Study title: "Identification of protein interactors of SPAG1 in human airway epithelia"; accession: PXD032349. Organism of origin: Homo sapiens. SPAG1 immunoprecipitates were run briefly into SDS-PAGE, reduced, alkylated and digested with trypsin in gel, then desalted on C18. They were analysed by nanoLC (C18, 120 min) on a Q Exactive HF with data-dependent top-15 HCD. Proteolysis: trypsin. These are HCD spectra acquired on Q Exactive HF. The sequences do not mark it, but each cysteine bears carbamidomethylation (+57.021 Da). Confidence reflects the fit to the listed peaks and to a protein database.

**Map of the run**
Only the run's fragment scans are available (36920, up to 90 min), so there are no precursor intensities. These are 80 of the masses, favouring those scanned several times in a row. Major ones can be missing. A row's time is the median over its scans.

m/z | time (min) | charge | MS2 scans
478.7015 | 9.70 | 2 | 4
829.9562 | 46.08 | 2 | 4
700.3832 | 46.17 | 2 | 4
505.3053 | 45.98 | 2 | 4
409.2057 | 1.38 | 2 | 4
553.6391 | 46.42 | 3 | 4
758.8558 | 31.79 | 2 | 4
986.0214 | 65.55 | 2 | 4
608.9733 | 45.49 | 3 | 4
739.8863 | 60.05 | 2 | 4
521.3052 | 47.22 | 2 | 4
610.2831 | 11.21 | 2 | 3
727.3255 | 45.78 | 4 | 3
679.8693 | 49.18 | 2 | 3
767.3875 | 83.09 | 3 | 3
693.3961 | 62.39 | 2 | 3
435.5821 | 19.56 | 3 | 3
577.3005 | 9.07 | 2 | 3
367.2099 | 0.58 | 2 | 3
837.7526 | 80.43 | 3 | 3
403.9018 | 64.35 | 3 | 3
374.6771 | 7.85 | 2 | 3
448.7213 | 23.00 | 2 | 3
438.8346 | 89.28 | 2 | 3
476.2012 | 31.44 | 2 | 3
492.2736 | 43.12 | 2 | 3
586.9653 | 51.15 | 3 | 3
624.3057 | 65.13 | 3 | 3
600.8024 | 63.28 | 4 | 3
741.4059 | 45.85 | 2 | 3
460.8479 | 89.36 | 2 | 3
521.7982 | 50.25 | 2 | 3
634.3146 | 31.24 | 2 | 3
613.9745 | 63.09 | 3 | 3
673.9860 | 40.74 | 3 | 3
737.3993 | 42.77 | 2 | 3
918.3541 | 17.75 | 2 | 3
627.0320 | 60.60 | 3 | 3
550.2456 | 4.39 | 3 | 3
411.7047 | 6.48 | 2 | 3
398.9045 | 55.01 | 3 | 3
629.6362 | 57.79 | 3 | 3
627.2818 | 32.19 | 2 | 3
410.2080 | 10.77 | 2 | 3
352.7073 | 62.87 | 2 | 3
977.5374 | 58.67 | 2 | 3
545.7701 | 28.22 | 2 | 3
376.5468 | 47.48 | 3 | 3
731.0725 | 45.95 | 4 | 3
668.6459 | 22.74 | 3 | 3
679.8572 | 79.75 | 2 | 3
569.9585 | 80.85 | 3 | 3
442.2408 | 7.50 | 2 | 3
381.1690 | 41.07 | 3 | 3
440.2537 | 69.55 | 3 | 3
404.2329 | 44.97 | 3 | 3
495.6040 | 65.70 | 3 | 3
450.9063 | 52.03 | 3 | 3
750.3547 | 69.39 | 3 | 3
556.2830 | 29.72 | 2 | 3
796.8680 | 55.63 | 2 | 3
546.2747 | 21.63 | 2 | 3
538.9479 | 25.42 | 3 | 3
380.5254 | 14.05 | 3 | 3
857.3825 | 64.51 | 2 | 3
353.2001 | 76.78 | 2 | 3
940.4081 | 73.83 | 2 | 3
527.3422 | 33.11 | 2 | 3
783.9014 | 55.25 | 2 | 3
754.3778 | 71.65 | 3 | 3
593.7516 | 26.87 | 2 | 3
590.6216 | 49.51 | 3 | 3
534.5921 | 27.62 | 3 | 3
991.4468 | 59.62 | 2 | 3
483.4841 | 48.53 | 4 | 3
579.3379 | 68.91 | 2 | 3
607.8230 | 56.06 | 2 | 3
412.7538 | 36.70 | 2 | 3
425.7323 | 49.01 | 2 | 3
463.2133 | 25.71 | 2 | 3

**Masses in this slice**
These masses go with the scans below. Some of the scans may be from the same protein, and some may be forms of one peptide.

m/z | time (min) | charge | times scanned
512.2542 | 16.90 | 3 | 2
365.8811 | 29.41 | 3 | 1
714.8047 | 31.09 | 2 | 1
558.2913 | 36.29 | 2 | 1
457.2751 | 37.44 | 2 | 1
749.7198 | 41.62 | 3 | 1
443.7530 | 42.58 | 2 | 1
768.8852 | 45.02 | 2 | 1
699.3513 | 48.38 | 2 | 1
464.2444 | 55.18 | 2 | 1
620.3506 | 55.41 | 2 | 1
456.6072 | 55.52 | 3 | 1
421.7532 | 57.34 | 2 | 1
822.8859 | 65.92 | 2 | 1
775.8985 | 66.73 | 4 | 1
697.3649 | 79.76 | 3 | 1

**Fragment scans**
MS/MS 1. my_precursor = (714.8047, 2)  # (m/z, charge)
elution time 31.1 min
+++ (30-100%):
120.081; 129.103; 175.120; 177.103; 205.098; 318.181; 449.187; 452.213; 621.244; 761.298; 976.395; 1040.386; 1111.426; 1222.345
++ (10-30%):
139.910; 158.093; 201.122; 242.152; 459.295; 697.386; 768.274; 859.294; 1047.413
What each peak is: y1 at 175.120, y4 at 449.187, y6 at 621.244, y7 at 768.274, y10 at 1040.386, y11 at 1111.426, b2 at 205.098, b3 at 318.181, y1-NH3 at 158.093, y8-CH4SO at 761.298, y10-CH4SO at 976.395, a2 at 177.103, immonium F at 120.081
Match: GFIASQGM[Oxidation]GN[Deamidated]GCGR, 98%
Source protein: TRIO and F-actin-binding protein (TRIOBP, Q9H2D6)

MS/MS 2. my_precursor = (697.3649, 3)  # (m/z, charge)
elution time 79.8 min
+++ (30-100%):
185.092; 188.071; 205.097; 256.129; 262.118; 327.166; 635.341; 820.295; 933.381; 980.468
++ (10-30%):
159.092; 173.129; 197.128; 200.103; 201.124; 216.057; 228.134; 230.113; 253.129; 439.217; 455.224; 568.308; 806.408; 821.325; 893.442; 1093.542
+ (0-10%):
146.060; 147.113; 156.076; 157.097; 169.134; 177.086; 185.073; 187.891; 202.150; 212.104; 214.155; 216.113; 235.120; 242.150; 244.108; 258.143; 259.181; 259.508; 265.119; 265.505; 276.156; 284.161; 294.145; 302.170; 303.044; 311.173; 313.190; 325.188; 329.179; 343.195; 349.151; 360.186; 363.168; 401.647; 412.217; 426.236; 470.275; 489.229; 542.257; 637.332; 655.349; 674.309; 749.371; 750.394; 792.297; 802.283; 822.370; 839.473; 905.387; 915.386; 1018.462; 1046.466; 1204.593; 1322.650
What each peak is: y1 at 147.113, y2 at 276.156, y3 at 439.217, y5 at 635.341, y6 at 749.371, y7 at 806.408, y8 at 893.442, y9 at 980.468, y10 at 1093.542, y12 at 1322.650, b2 at 185.092, b3 at 256.129, b4 at 327.166, b5 at 455.224, b6 at 568.308, b7 at 655.349, y2-H2O at 258.143, y11-NH3 at 1204.593, b7-H2O at 637.332, a2 at 157.097, a3 at 228.134, internal-PV-CO at 169.134, internal-LS-CO at 173.129, internal-PV at 197.128, internal-AQ at 200.103, internal-LS at 201.124, internal-NP at 212.104, internal-QL-CO at 214.155, internal-TQ at 230.113, internal-QL at 242.150, internal-SLT-H2O at 284.161, internal-SLT at 302.170, internal-NPV at 311.173, internal-AQL at 313.190, internal-LTQ-H2O at 325.188, internal-QLS at 329.179, internal-LTQ at 343.195
Match: [Acetyl]-AAAAQLSLTQLSSGNPVYEK, 99%
Source protein: Epidermal growth factor receptor substrate 15 (EPS15, P42566)

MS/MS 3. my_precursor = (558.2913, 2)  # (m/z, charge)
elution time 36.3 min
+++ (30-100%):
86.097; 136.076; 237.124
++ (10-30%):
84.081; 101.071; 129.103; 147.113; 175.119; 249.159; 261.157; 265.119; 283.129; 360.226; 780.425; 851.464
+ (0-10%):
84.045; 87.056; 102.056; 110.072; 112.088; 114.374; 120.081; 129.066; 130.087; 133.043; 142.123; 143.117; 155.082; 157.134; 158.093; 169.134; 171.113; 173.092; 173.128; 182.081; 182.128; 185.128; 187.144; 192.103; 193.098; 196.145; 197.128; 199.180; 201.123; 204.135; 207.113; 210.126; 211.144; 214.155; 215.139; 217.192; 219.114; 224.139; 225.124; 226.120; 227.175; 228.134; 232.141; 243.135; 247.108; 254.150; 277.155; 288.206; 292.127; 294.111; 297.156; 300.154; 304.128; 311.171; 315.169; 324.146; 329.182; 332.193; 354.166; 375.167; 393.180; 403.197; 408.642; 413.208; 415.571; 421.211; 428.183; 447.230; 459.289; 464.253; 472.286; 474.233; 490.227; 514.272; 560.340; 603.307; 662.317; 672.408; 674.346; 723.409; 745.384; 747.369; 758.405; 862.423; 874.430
What each peak is: y1 at 175.119, y2 at 232.141, y4 at 490.227, y5 at 603.307, y6 at 674.346, y7 at 745.384, y8 at 874.430, y1-NH3 at 158.093, b2-H2O at 224.139, b2-NH3 at 225.124, b3-NH3 at 354.166, a1 at 101.071, a2 at 214.155, immonium E-H2O at 84.045, immonium L/I at 86.097, immonium E at 102.056, immonium R-NH3 at 112.088
Match: QLEAALEEGR, 90%
Source protein: Protein BCAP (ODF2L, Q9ULJ1)

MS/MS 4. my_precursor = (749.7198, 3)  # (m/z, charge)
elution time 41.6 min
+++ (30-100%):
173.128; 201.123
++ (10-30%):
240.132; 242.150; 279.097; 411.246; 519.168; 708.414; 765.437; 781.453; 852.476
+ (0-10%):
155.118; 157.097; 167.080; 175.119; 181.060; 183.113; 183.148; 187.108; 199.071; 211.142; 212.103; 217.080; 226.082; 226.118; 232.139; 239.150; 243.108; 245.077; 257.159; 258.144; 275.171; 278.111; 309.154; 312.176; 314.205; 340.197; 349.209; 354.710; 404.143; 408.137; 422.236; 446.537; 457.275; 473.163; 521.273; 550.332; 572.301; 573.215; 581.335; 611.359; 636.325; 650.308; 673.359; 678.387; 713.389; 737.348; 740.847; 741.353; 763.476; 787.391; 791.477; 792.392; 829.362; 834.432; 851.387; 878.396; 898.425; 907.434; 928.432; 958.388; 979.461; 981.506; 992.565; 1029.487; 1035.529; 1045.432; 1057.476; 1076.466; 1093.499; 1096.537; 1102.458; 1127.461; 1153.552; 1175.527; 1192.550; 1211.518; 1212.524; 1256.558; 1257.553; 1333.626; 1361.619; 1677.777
What each peak is: y2 at 275.171, y4 at 521.273, y6 at 737.348, y7 at 851.387, y8 at 979.461, y9 at 1093.499, y10 at 1256.558, y14 at 1677.777, b2 at 201.123, b3 at 314.205, b7 at 781.453, y2-H2O at 257.159, y2-NH3 at 258.144, y4-CH4SO at 457.275, y5-CH4SO at 572.301, y7-CH4SO at 787.391, y9-CH4SO at 1029.487, y9-NH3 at 1076.466, y10-CH4SO at 1192.550, b2-H2O at 183.113, a2 at 173.128, internal-PNP at 309.154, internal-KPN at 340.197, internal-PNPL at 422.236, y10+i at 1257.553
Match: TVLQKPNPLYNQNTDM[Oxidation]VQK, 99%
Source protein: Isoform 2 of Clathrin interactor 1 (CLINT1, Q14677-2)

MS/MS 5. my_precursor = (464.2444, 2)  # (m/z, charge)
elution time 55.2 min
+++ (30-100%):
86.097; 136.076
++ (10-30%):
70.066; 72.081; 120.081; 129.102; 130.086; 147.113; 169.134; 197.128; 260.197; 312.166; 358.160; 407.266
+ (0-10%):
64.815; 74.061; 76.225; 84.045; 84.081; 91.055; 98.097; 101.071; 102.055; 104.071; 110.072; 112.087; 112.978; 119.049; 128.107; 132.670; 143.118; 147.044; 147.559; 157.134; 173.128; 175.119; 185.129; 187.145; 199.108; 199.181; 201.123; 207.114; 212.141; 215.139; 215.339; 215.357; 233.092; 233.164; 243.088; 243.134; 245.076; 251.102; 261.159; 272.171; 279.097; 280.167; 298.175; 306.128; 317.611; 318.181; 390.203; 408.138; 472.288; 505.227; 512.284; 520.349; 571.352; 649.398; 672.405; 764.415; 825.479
What each peak is: y1 at 147.113, y2 at 260.197, y3 at 407.266, y4 at 520.349, y5 at 649.398, y6 at 764.415, b2 at 279.097, b3 at 408.138, y1-H2O at 129.102, y1-NH3 at 130.086, a2 at 251.102, internal-EI-CO at 215.139, internal-IF-CO at 233.164, internal-EI at 243.134, internal-DE at 245.076, internal-IF at 261.159, internal-DEI at 358.160, internal-EIF at 390.203, internal-DEIF at 505.227, immonium E-H2O at 84.045, immonium K-NH3 at 84.081, immonium L/I at 86.097, immonium E at 102.055, immonium F at 120.081, immonium Y at 136.076
Match: YDEIFLK, 99%
Source protein: Epidermal growth factor receptor substrate 15 (EPS15, P42566)

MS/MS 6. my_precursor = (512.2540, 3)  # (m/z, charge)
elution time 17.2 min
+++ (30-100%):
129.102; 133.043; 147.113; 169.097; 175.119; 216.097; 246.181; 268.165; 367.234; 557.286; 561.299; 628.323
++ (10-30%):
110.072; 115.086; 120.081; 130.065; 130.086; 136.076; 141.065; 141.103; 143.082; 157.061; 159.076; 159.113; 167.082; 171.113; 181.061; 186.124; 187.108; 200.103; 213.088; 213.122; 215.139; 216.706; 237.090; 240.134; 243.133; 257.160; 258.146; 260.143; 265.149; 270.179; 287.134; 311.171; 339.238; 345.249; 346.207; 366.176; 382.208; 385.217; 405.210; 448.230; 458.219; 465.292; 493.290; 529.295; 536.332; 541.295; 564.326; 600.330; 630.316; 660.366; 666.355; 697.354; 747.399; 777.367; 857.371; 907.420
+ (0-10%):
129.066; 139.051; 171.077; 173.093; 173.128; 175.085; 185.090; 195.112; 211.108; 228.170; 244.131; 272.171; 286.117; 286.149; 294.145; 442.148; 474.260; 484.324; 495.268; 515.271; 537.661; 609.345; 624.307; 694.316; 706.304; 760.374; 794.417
What each peak is: y1 at 147.113, y3 at 346.207, y5 at 561.299, y6 at 660.366, y7 at 747.399, b4 at 458.219, b5 at 557.286, b6 at 628.323, y1-H2O at 129.102, y1-NH3 at 130.086, y2-H2O at 257.160, y2-NH3 at 258.146, b5-CH4SO at 493.290, b6-CH4SO at 564.326, b8-H2O at 857.371, a5 at 529.295, a6 at 600.330, internal-SQA at 287.134, immonium C(cam) at 133.043
Match: M[Oxidation]RPGVACSVSQAQK, 99%
Source protein: Large ribosomal subunit protein uL6 (RPL9, P32969)

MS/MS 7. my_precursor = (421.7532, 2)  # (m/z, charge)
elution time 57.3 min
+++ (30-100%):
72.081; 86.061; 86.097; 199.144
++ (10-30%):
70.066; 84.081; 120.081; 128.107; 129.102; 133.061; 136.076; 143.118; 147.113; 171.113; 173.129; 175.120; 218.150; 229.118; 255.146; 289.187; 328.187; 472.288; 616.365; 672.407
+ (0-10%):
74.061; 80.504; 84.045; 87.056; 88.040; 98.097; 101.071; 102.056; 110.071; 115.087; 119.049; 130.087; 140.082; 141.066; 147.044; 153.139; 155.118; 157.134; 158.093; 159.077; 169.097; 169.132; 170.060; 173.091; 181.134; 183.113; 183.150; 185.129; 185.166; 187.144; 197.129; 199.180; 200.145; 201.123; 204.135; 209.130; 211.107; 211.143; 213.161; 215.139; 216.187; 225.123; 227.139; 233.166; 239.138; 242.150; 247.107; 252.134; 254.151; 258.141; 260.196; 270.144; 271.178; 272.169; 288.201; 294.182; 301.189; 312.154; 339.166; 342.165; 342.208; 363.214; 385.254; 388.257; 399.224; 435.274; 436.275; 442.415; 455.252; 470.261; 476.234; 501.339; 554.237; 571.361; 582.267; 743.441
What each peak is: y1 at 147.113, y2 at 218.150, y3 at 289.187, y4 at 388.257, y5 at 501.339, y6 at 616.365, b2 at 227.139, b3 at 342.165, b4 at 455.252, y1-H2O at 129.102, y1-NH3 at 130.087, y2-NH3 at 201.123, y3-H2O at 271.178, b2-H2O at 209.130, a1 at 86.061, a2 at 199.144, internal-VA-CO at 143.118, internal-VA at 171.113, internal-LV-CO at 185.166, internal-LV at 213.161, internal-LD at 229.118, internal-VAA at 242.150, internal-DLV at 328.187, internal-DLVA at 399.224, immonium V at 72.081, immonium K-NH3 at 84.081, immonium L/I at 86.097, immonium D at 88.040
Match: [Acetyl]-ALDLVAAK, 90%
Source protein: 26S proteasome non-ATPase regulatory subunit 3 (PSMD3, O43242)

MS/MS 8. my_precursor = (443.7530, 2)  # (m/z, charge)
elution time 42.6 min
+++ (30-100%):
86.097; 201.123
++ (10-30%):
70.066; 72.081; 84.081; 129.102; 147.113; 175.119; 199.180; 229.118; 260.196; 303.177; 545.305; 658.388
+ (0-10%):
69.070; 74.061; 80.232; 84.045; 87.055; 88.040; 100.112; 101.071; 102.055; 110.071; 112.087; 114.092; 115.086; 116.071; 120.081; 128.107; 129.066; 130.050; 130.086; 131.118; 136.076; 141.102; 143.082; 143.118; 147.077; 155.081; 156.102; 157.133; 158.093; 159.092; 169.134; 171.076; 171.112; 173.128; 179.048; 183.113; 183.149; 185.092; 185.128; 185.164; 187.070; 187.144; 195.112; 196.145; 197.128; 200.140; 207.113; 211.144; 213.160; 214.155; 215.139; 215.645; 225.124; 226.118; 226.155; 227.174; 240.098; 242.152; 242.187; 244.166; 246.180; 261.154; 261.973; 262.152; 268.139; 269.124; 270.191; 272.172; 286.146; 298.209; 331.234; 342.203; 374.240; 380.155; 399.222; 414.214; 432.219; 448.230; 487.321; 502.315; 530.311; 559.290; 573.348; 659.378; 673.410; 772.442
What each peak is: y1 at 175.119, y2 at 303.177, y3 at 432.219, y4 at 545.305, y5 at 658.388, b2 at 229.118, b3 at 342.203, y1-NH3 at 158.093, y3-H2O at 414.214, a1 at 88.040, a2 at 201.123, internal-LI-CO at 199.180, internal-LI at 227.174, immonium E-H2O at 84.045, immonium L/I at 86.097, immonium Q at 101.071, immonium E at 102.055, immonium R-NH3 at 112.087
Match: DLIIEQR, 60%; something else, 40%

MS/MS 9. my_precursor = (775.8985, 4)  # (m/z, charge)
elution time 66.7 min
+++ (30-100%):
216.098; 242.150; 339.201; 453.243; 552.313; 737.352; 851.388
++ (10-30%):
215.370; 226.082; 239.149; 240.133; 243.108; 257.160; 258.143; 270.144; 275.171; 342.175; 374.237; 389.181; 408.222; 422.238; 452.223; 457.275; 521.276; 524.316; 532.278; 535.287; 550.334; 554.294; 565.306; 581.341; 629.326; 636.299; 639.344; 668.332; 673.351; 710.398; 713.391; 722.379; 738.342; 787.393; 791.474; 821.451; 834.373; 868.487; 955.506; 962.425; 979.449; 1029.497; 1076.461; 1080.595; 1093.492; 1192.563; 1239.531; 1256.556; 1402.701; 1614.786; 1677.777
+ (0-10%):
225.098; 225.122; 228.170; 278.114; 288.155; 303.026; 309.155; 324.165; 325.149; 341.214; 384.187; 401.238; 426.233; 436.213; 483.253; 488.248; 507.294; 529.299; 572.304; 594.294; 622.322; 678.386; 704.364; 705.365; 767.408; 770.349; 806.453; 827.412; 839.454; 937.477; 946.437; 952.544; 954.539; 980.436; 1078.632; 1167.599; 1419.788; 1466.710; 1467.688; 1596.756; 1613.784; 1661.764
Compared with scan 4, the neutral mass is about 853.43 Da heavier. Shared peaks include scan 4's y2, y4, y6, y7, y8, y9, y10 and y14.
What each peak is: y2 at 275.171, y3 at 374.237, y4 at 521.276, y5 at 636.299, y6 at 737.352, y7 at 851.388, y8 at 979.449, y9 at 1093.492, y10 at 1256.556, y12 at 1466.710, y14 at 1677.777, y20²⁺ at 1167.599, b2 at 216.098, b4 at 426.233, b5 at 554.294, b6 at 668.332, b7 at 767.408, y2-H2O at 257.160, y2-NH3 at 258.143, y4-CH4SO at 457.275, y5-CH4SO at 572.304, y6-CH4SO at 673.351, y7-CH4SO at 787.393, y7-NH3 at 834.373, y8-NH3 at 962.425, y9-CH4SO at 1029.497, y9-NH3 at 1076.461, y10-CH4SO at 1192.563, y10-NH3 at 1239.531, y12-CH4SO at 1402.701, y14-CH4SO at 1613.784, b4-H2O at 408.222, b9-H2O at 937.477, internal-VST-H2O at 270.144, internal-VST at 288.155, internal-PNP at 309.155, internal-QPL at 339.201, internal-QNV at 342.175, internal-STVL at 401.238, internal-PNPL at 422.238, internal-PLQN at 453.243, internal-NPLY at 488.248, internal-PLQNV at 552.313, internal-PLQNVS at 639.344, y14-CH4SO+i at 1614.786
Match: SQPLQNVSTVLQKPNPLYNQNTDM[Oxidation]VQK, 99%
Source protein: Isoform 2 of Clathrin interactor 1 (CLINT1, Q14677-2)

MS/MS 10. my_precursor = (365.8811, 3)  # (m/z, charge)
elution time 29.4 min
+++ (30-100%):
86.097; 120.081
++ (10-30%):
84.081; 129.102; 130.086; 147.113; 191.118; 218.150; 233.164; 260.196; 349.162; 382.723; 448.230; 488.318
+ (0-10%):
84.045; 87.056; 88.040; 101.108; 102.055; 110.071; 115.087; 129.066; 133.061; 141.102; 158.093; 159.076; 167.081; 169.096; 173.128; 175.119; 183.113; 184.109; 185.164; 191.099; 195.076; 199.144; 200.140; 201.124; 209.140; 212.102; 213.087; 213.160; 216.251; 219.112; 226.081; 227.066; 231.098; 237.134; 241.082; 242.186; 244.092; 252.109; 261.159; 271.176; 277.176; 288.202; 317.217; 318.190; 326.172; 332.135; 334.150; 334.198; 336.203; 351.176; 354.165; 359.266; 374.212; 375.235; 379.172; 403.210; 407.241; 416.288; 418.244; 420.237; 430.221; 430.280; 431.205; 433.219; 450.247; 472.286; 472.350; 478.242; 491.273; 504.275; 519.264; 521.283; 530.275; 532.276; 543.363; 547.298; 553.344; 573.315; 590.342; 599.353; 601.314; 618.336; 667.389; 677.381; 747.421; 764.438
What each peak is: y1 at 147.113, y2 at 218.150, y3 at 317.217, y4 at 416.288, y5 at 553.344, y5²⁺ at 277.176, y6 at 667.389, y6²⁺ at 334.198, y7 at 764.438, y7²⁺ at 382.723, y8²⁺ at 418.244, b2 at 261.159, y1-H2O at 129.102, y1-NH3 at 130.086, y2-H2O at 200.140, y2-NH3 at 201.124, y7-NH3 at 747.421, y7-NH3²⁺ at 374.212, a2 at 233.164, internal-AP-CO at 141.102, internal-AP at 169.096, internal-PN-CO at 184.109, internal-FA-CO at 191.118, internal-VV at 199.144, internal-HV-CO at 209.140, internal-PN at 212.102, internal-FA at 219.112, internal-HV at 237.134, internal-NH at 252.109, internal-HVV at 336.203, internal-PNH at 349.162, internal-NHV at 351.176, internal-HVVA at 407.241, internal-PNHV at 448.230, internal-NHVV at 450.247, internal-PNHVV at 547.298, internal-PNHVVA at 618.336, immonium K-NH3 at 84.081, immonium L/I at 86.097, immonium N at 87.056, immonium K at 101.108, immonium H at 110.071, immonium F at 120.081
Match: IFAPNHVVAK, 99%
Source protein: Large ribosomal subunit protein eL20 (RPL18A, Q02543)

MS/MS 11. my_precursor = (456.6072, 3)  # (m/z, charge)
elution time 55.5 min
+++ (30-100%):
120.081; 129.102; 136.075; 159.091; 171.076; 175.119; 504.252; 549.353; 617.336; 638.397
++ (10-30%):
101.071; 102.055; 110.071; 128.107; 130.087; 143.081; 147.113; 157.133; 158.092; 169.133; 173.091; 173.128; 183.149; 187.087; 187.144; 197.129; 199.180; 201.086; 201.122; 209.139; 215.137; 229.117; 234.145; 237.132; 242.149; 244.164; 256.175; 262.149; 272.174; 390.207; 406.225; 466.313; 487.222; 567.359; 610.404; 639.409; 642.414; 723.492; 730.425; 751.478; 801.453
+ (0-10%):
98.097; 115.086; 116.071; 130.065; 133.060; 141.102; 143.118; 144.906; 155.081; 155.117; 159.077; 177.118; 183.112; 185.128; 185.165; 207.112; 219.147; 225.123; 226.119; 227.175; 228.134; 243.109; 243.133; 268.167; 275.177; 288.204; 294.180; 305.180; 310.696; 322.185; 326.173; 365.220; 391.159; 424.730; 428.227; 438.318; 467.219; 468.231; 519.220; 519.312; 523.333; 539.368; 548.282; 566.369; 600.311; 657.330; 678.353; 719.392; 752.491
What each peak is: y1 at 175.119, y2 at 262.149, y3 at 390.207, y4 at 504.252, y5 at 617.336, y6 at 730.425, y7 at 801.453, b2 at 256.175, b3²⁺ at 177.118, b4 at 466.313, b5 at 567.359, b6 at 638.397, b7 at 751.478, y1-NH3 at 158.092, y4-NH3 at 487.222, y5-NH3 at 600.311, b2-NH3²⁺ at 120.081, b5-H2O at 549.353, b5-H2O²⁺ at 275.177, b6-H2O²⁺ at 310.696, a4 at 438.318, a5 at 539.368, a6 at 610.404, immonium Q at 101.071
Match: RVPLTALLNQSR, 99%
Source protein: TRIO and F-actin-binding protein (TRIOBP, Q9H2D6)

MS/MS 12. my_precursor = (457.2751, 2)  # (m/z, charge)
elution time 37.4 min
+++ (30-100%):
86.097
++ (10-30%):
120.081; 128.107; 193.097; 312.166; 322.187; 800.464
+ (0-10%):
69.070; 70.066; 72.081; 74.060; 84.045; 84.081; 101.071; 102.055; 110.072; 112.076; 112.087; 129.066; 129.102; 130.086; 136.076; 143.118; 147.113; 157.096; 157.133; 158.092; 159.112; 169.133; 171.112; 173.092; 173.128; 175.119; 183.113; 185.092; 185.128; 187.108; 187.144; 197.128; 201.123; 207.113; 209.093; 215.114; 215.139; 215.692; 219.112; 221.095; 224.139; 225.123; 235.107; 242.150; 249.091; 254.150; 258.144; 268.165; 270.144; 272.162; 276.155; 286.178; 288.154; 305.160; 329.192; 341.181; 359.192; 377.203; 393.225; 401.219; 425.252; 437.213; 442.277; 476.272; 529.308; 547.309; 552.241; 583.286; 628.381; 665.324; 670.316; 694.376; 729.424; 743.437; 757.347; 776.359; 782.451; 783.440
What each peak is: y1 at 147.113, y2 at 276.155, y4 at 529.308, y6 at 729.424, y7 at 800.464, b2 at 185.128, b3 at 272.162, y1-H2O at 129.102, y1-NH3 at 130.086, y2-H2O at 258.144, y7-H2O at 782.451, y7-NH3 at 783.440, b3-H2O at 254.150, a2 at 157.133, immonium P at 70.066, immonium E-H2O at 84.045, immonium K-NH3 at 84.081, immonium L/I at 86.097, immonium E at 102.055, immonium R-NH3 at 112.087
Match: LASLRPEK, 98%
Source protein: Mucin-16 (MUC16, Q8WXI7)

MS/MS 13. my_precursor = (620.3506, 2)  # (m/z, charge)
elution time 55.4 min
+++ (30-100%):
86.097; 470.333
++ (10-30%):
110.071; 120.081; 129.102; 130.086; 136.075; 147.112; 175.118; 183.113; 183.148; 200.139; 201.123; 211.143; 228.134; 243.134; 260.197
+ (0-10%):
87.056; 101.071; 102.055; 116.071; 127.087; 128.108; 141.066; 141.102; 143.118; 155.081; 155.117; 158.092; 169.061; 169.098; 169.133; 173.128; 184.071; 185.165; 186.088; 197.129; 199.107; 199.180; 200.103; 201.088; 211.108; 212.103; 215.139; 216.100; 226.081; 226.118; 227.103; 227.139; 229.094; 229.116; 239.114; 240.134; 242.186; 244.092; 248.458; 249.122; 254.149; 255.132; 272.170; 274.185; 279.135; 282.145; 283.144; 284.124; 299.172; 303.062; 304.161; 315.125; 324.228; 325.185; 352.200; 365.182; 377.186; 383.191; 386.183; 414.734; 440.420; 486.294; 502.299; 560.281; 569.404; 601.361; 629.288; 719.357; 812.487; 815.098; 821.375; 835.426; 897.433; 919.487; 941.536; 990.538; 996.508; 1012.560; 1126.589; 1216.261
What each peak is: y1 at 147.112, y2 at 260.197, y4 at 470.333, y5 at 569.404, y7 at 812.487, y8 at 941.536, y9 at 1012.560, b2 at 228.134, b3 at 299.172, y1-H2O at 129.102, y1-NH3 at 130.086, y2-H2O at 242.186, b2-NH3 at 211.108, b3-NH3 at 282.145, a2 at 200.139, internal-PIL at 324.228, immonium L/I at 86.097, immonium N at 87.056, immonium E at 102.055
Match: INAENEVPILK, 99%
Source protein: Centrosomal protein of 170 kDa protein B (CEP170B, Q9Y4F5)

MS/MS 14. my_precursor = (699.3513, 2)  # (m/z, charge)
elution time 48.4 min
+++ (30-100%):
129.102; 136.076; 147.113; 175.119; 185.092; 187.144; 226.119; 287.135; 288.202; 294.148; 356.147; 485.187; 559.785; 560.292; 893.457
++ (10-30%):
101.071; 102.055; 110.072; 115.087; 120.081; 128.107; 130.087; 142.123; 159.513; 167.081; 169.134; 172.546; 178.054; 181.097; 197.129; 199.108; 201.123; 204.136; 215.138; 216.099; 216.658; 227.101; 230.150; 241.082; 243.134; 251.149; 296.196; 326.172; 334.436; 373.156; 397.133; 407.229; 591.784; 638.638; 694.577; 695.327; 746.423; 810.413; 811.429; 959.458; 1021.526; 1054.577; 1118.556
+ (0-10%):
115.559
What each peak is: none made
Match: not identified

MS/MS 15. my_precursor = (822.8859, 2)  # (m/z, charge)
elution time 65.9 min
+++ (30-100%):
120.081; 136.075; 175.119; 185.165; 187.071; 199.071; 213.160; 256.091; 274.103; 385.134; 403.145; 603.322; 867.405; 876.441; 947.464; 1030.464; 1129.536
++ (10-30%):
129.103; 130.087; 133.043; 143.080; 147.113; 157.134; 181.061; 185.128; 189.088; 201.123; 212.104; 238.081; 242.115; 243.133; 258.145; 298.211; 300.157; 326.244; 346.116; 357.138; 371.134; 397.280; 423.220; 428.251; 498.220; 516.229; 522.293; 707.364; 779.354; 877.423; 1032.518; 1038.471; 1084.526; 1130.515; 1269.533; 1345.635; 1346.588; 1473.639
What each peak is: y1 at 147.113, y3 at 423.220, y4 at 522.293, y6 at 707.364, y7 at 867.405, y8 at 1030.464, y9 at 1129.536, b3 at 274.103, b4 at 403.145, b5 at 516.229, y1-H2O at 129.103, y1-NH3 at 130.087, y2-H2O at 258.145, b2-H2O at 199.071, b3-H2O at 256.091, b4-H2O at 385.134, b5-H2O at 498.220, a2 at 189.088, internal-IV-CO at 185.165, internal-GE at 187.071, internal-IV at 213.160, internal-EI at 243.133, internal-GEI at 300.157, internal-CGQ at 346.116, immonium F at 120.081, immonium C(cam) at 133.043, immonium Y at 136.075
Match: [Acetyl]-SSGEIVYCGQVFEK, 85%; something else, 15%
Source protein: Large ribosomal subunit protein eL20 (RPL18A, Q02543)

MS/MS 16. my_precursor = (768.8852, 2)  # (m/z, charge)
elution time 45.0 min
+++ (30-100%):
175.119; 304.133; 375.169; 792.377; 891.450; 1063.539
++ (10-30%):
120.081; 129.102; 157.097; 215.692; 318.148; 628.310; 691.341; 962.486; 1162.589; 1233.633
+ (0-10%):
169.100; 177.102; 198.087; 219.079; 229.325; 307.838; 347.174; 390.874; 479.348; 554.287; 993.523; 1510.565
What each peak is: y1 at 175.119, y7 at 691.341, y8 at 792.377, y9 at 891.450, y10 at 962.486, y11 at 1063.539, y12 at 1162.589, y13 at 1233.633, b2 at 157.097, b3 at 304.133, b4 at 375.169, b7-H2O at 628.310, a2 at 129.102, a4 at 347.174, internal-M[Oxidation]A at 219.079, internal-VM[Oxidation]A at 318.148
Match: GVM[Oxidation]AVTAVTATAASDR, 99%
Source protein: Hepatoma-derived growth factor-related protein 2 (HDGFL2, Q7Z4V5)

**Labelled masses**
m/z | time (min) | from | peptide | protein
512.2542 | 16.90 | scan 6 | M[Oxidation]RPGVACSVSQAQK | RPL9
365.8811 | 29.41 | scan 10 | IFAPNHVVAK | RPL18A
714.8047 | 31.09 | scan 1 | GFIASQGM[Oxidation]GN[Deamidated]GCGR | TRIOBP
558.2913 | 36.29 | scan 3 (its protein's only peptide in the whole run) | QLEAALEEGR | ODF2L (rests on one peptide)
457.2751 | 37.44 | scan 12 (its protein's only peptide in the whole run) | LASLRPEK | MUC16 (rests on one peptide)
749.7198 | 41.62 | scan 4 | TVLQKPNPLYNQNTDM[Oxidation]VQK | CLINT1
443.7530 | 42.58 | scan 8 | DLIIEQR (uncertain) | -
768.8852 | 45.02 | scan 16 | GVM[Oxidation]AVTAVTATAASDR | HDGFL2
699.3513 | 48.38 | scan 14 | unknown | -
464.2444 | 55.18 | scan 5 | YDEIFLK | EPS15
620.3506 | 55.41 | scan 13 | INAENEVPILK | CEP170B
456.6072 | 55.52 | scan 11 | RVPLTALLNQSR | TRIOBP
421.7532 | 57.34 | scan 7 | [Acetyl]-ALDLVAAK | PSMD3
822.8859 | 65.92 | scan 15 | [Acetyl]-SSGEIVYCGQVFEK | RPL18A
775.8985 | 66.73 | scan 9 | SQPLQNVSTVLQKPNPLYNQNTDM[Oxidation]VQK | CLINT1
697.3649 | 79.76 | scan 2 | [Acetyl]-AAAAQLSLTQLSSGNPVYEK | EPS15

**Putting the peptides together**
- Scans 1 and 11: 2 peptides of TRIO and F-actin-binding protein (TRIOBP, Q9H2D6). These scans cover residues 2043-2054 and 2260-2273 of its 2365 residues.
- Scans 2 and 5: 2 peptides of Epidermal growth factor receptor substrate 15 (EPS15, P42566). These scans cover residues 2-21 and 228-234 of its 896 residues.
- Scans 4 and 9: 2 peptides of Isoform 2 of Clathrin interactor 1 (CLINT1, Q14677-2). These scans cover residues 441-467 of its 625 residues.
- Scans 10 and 15: 2 peptides of Large ribosomal subunit protein eL20 (RPL18A, Q02543). These scans cover residues 32-41 and 57-70 of its 176 residues.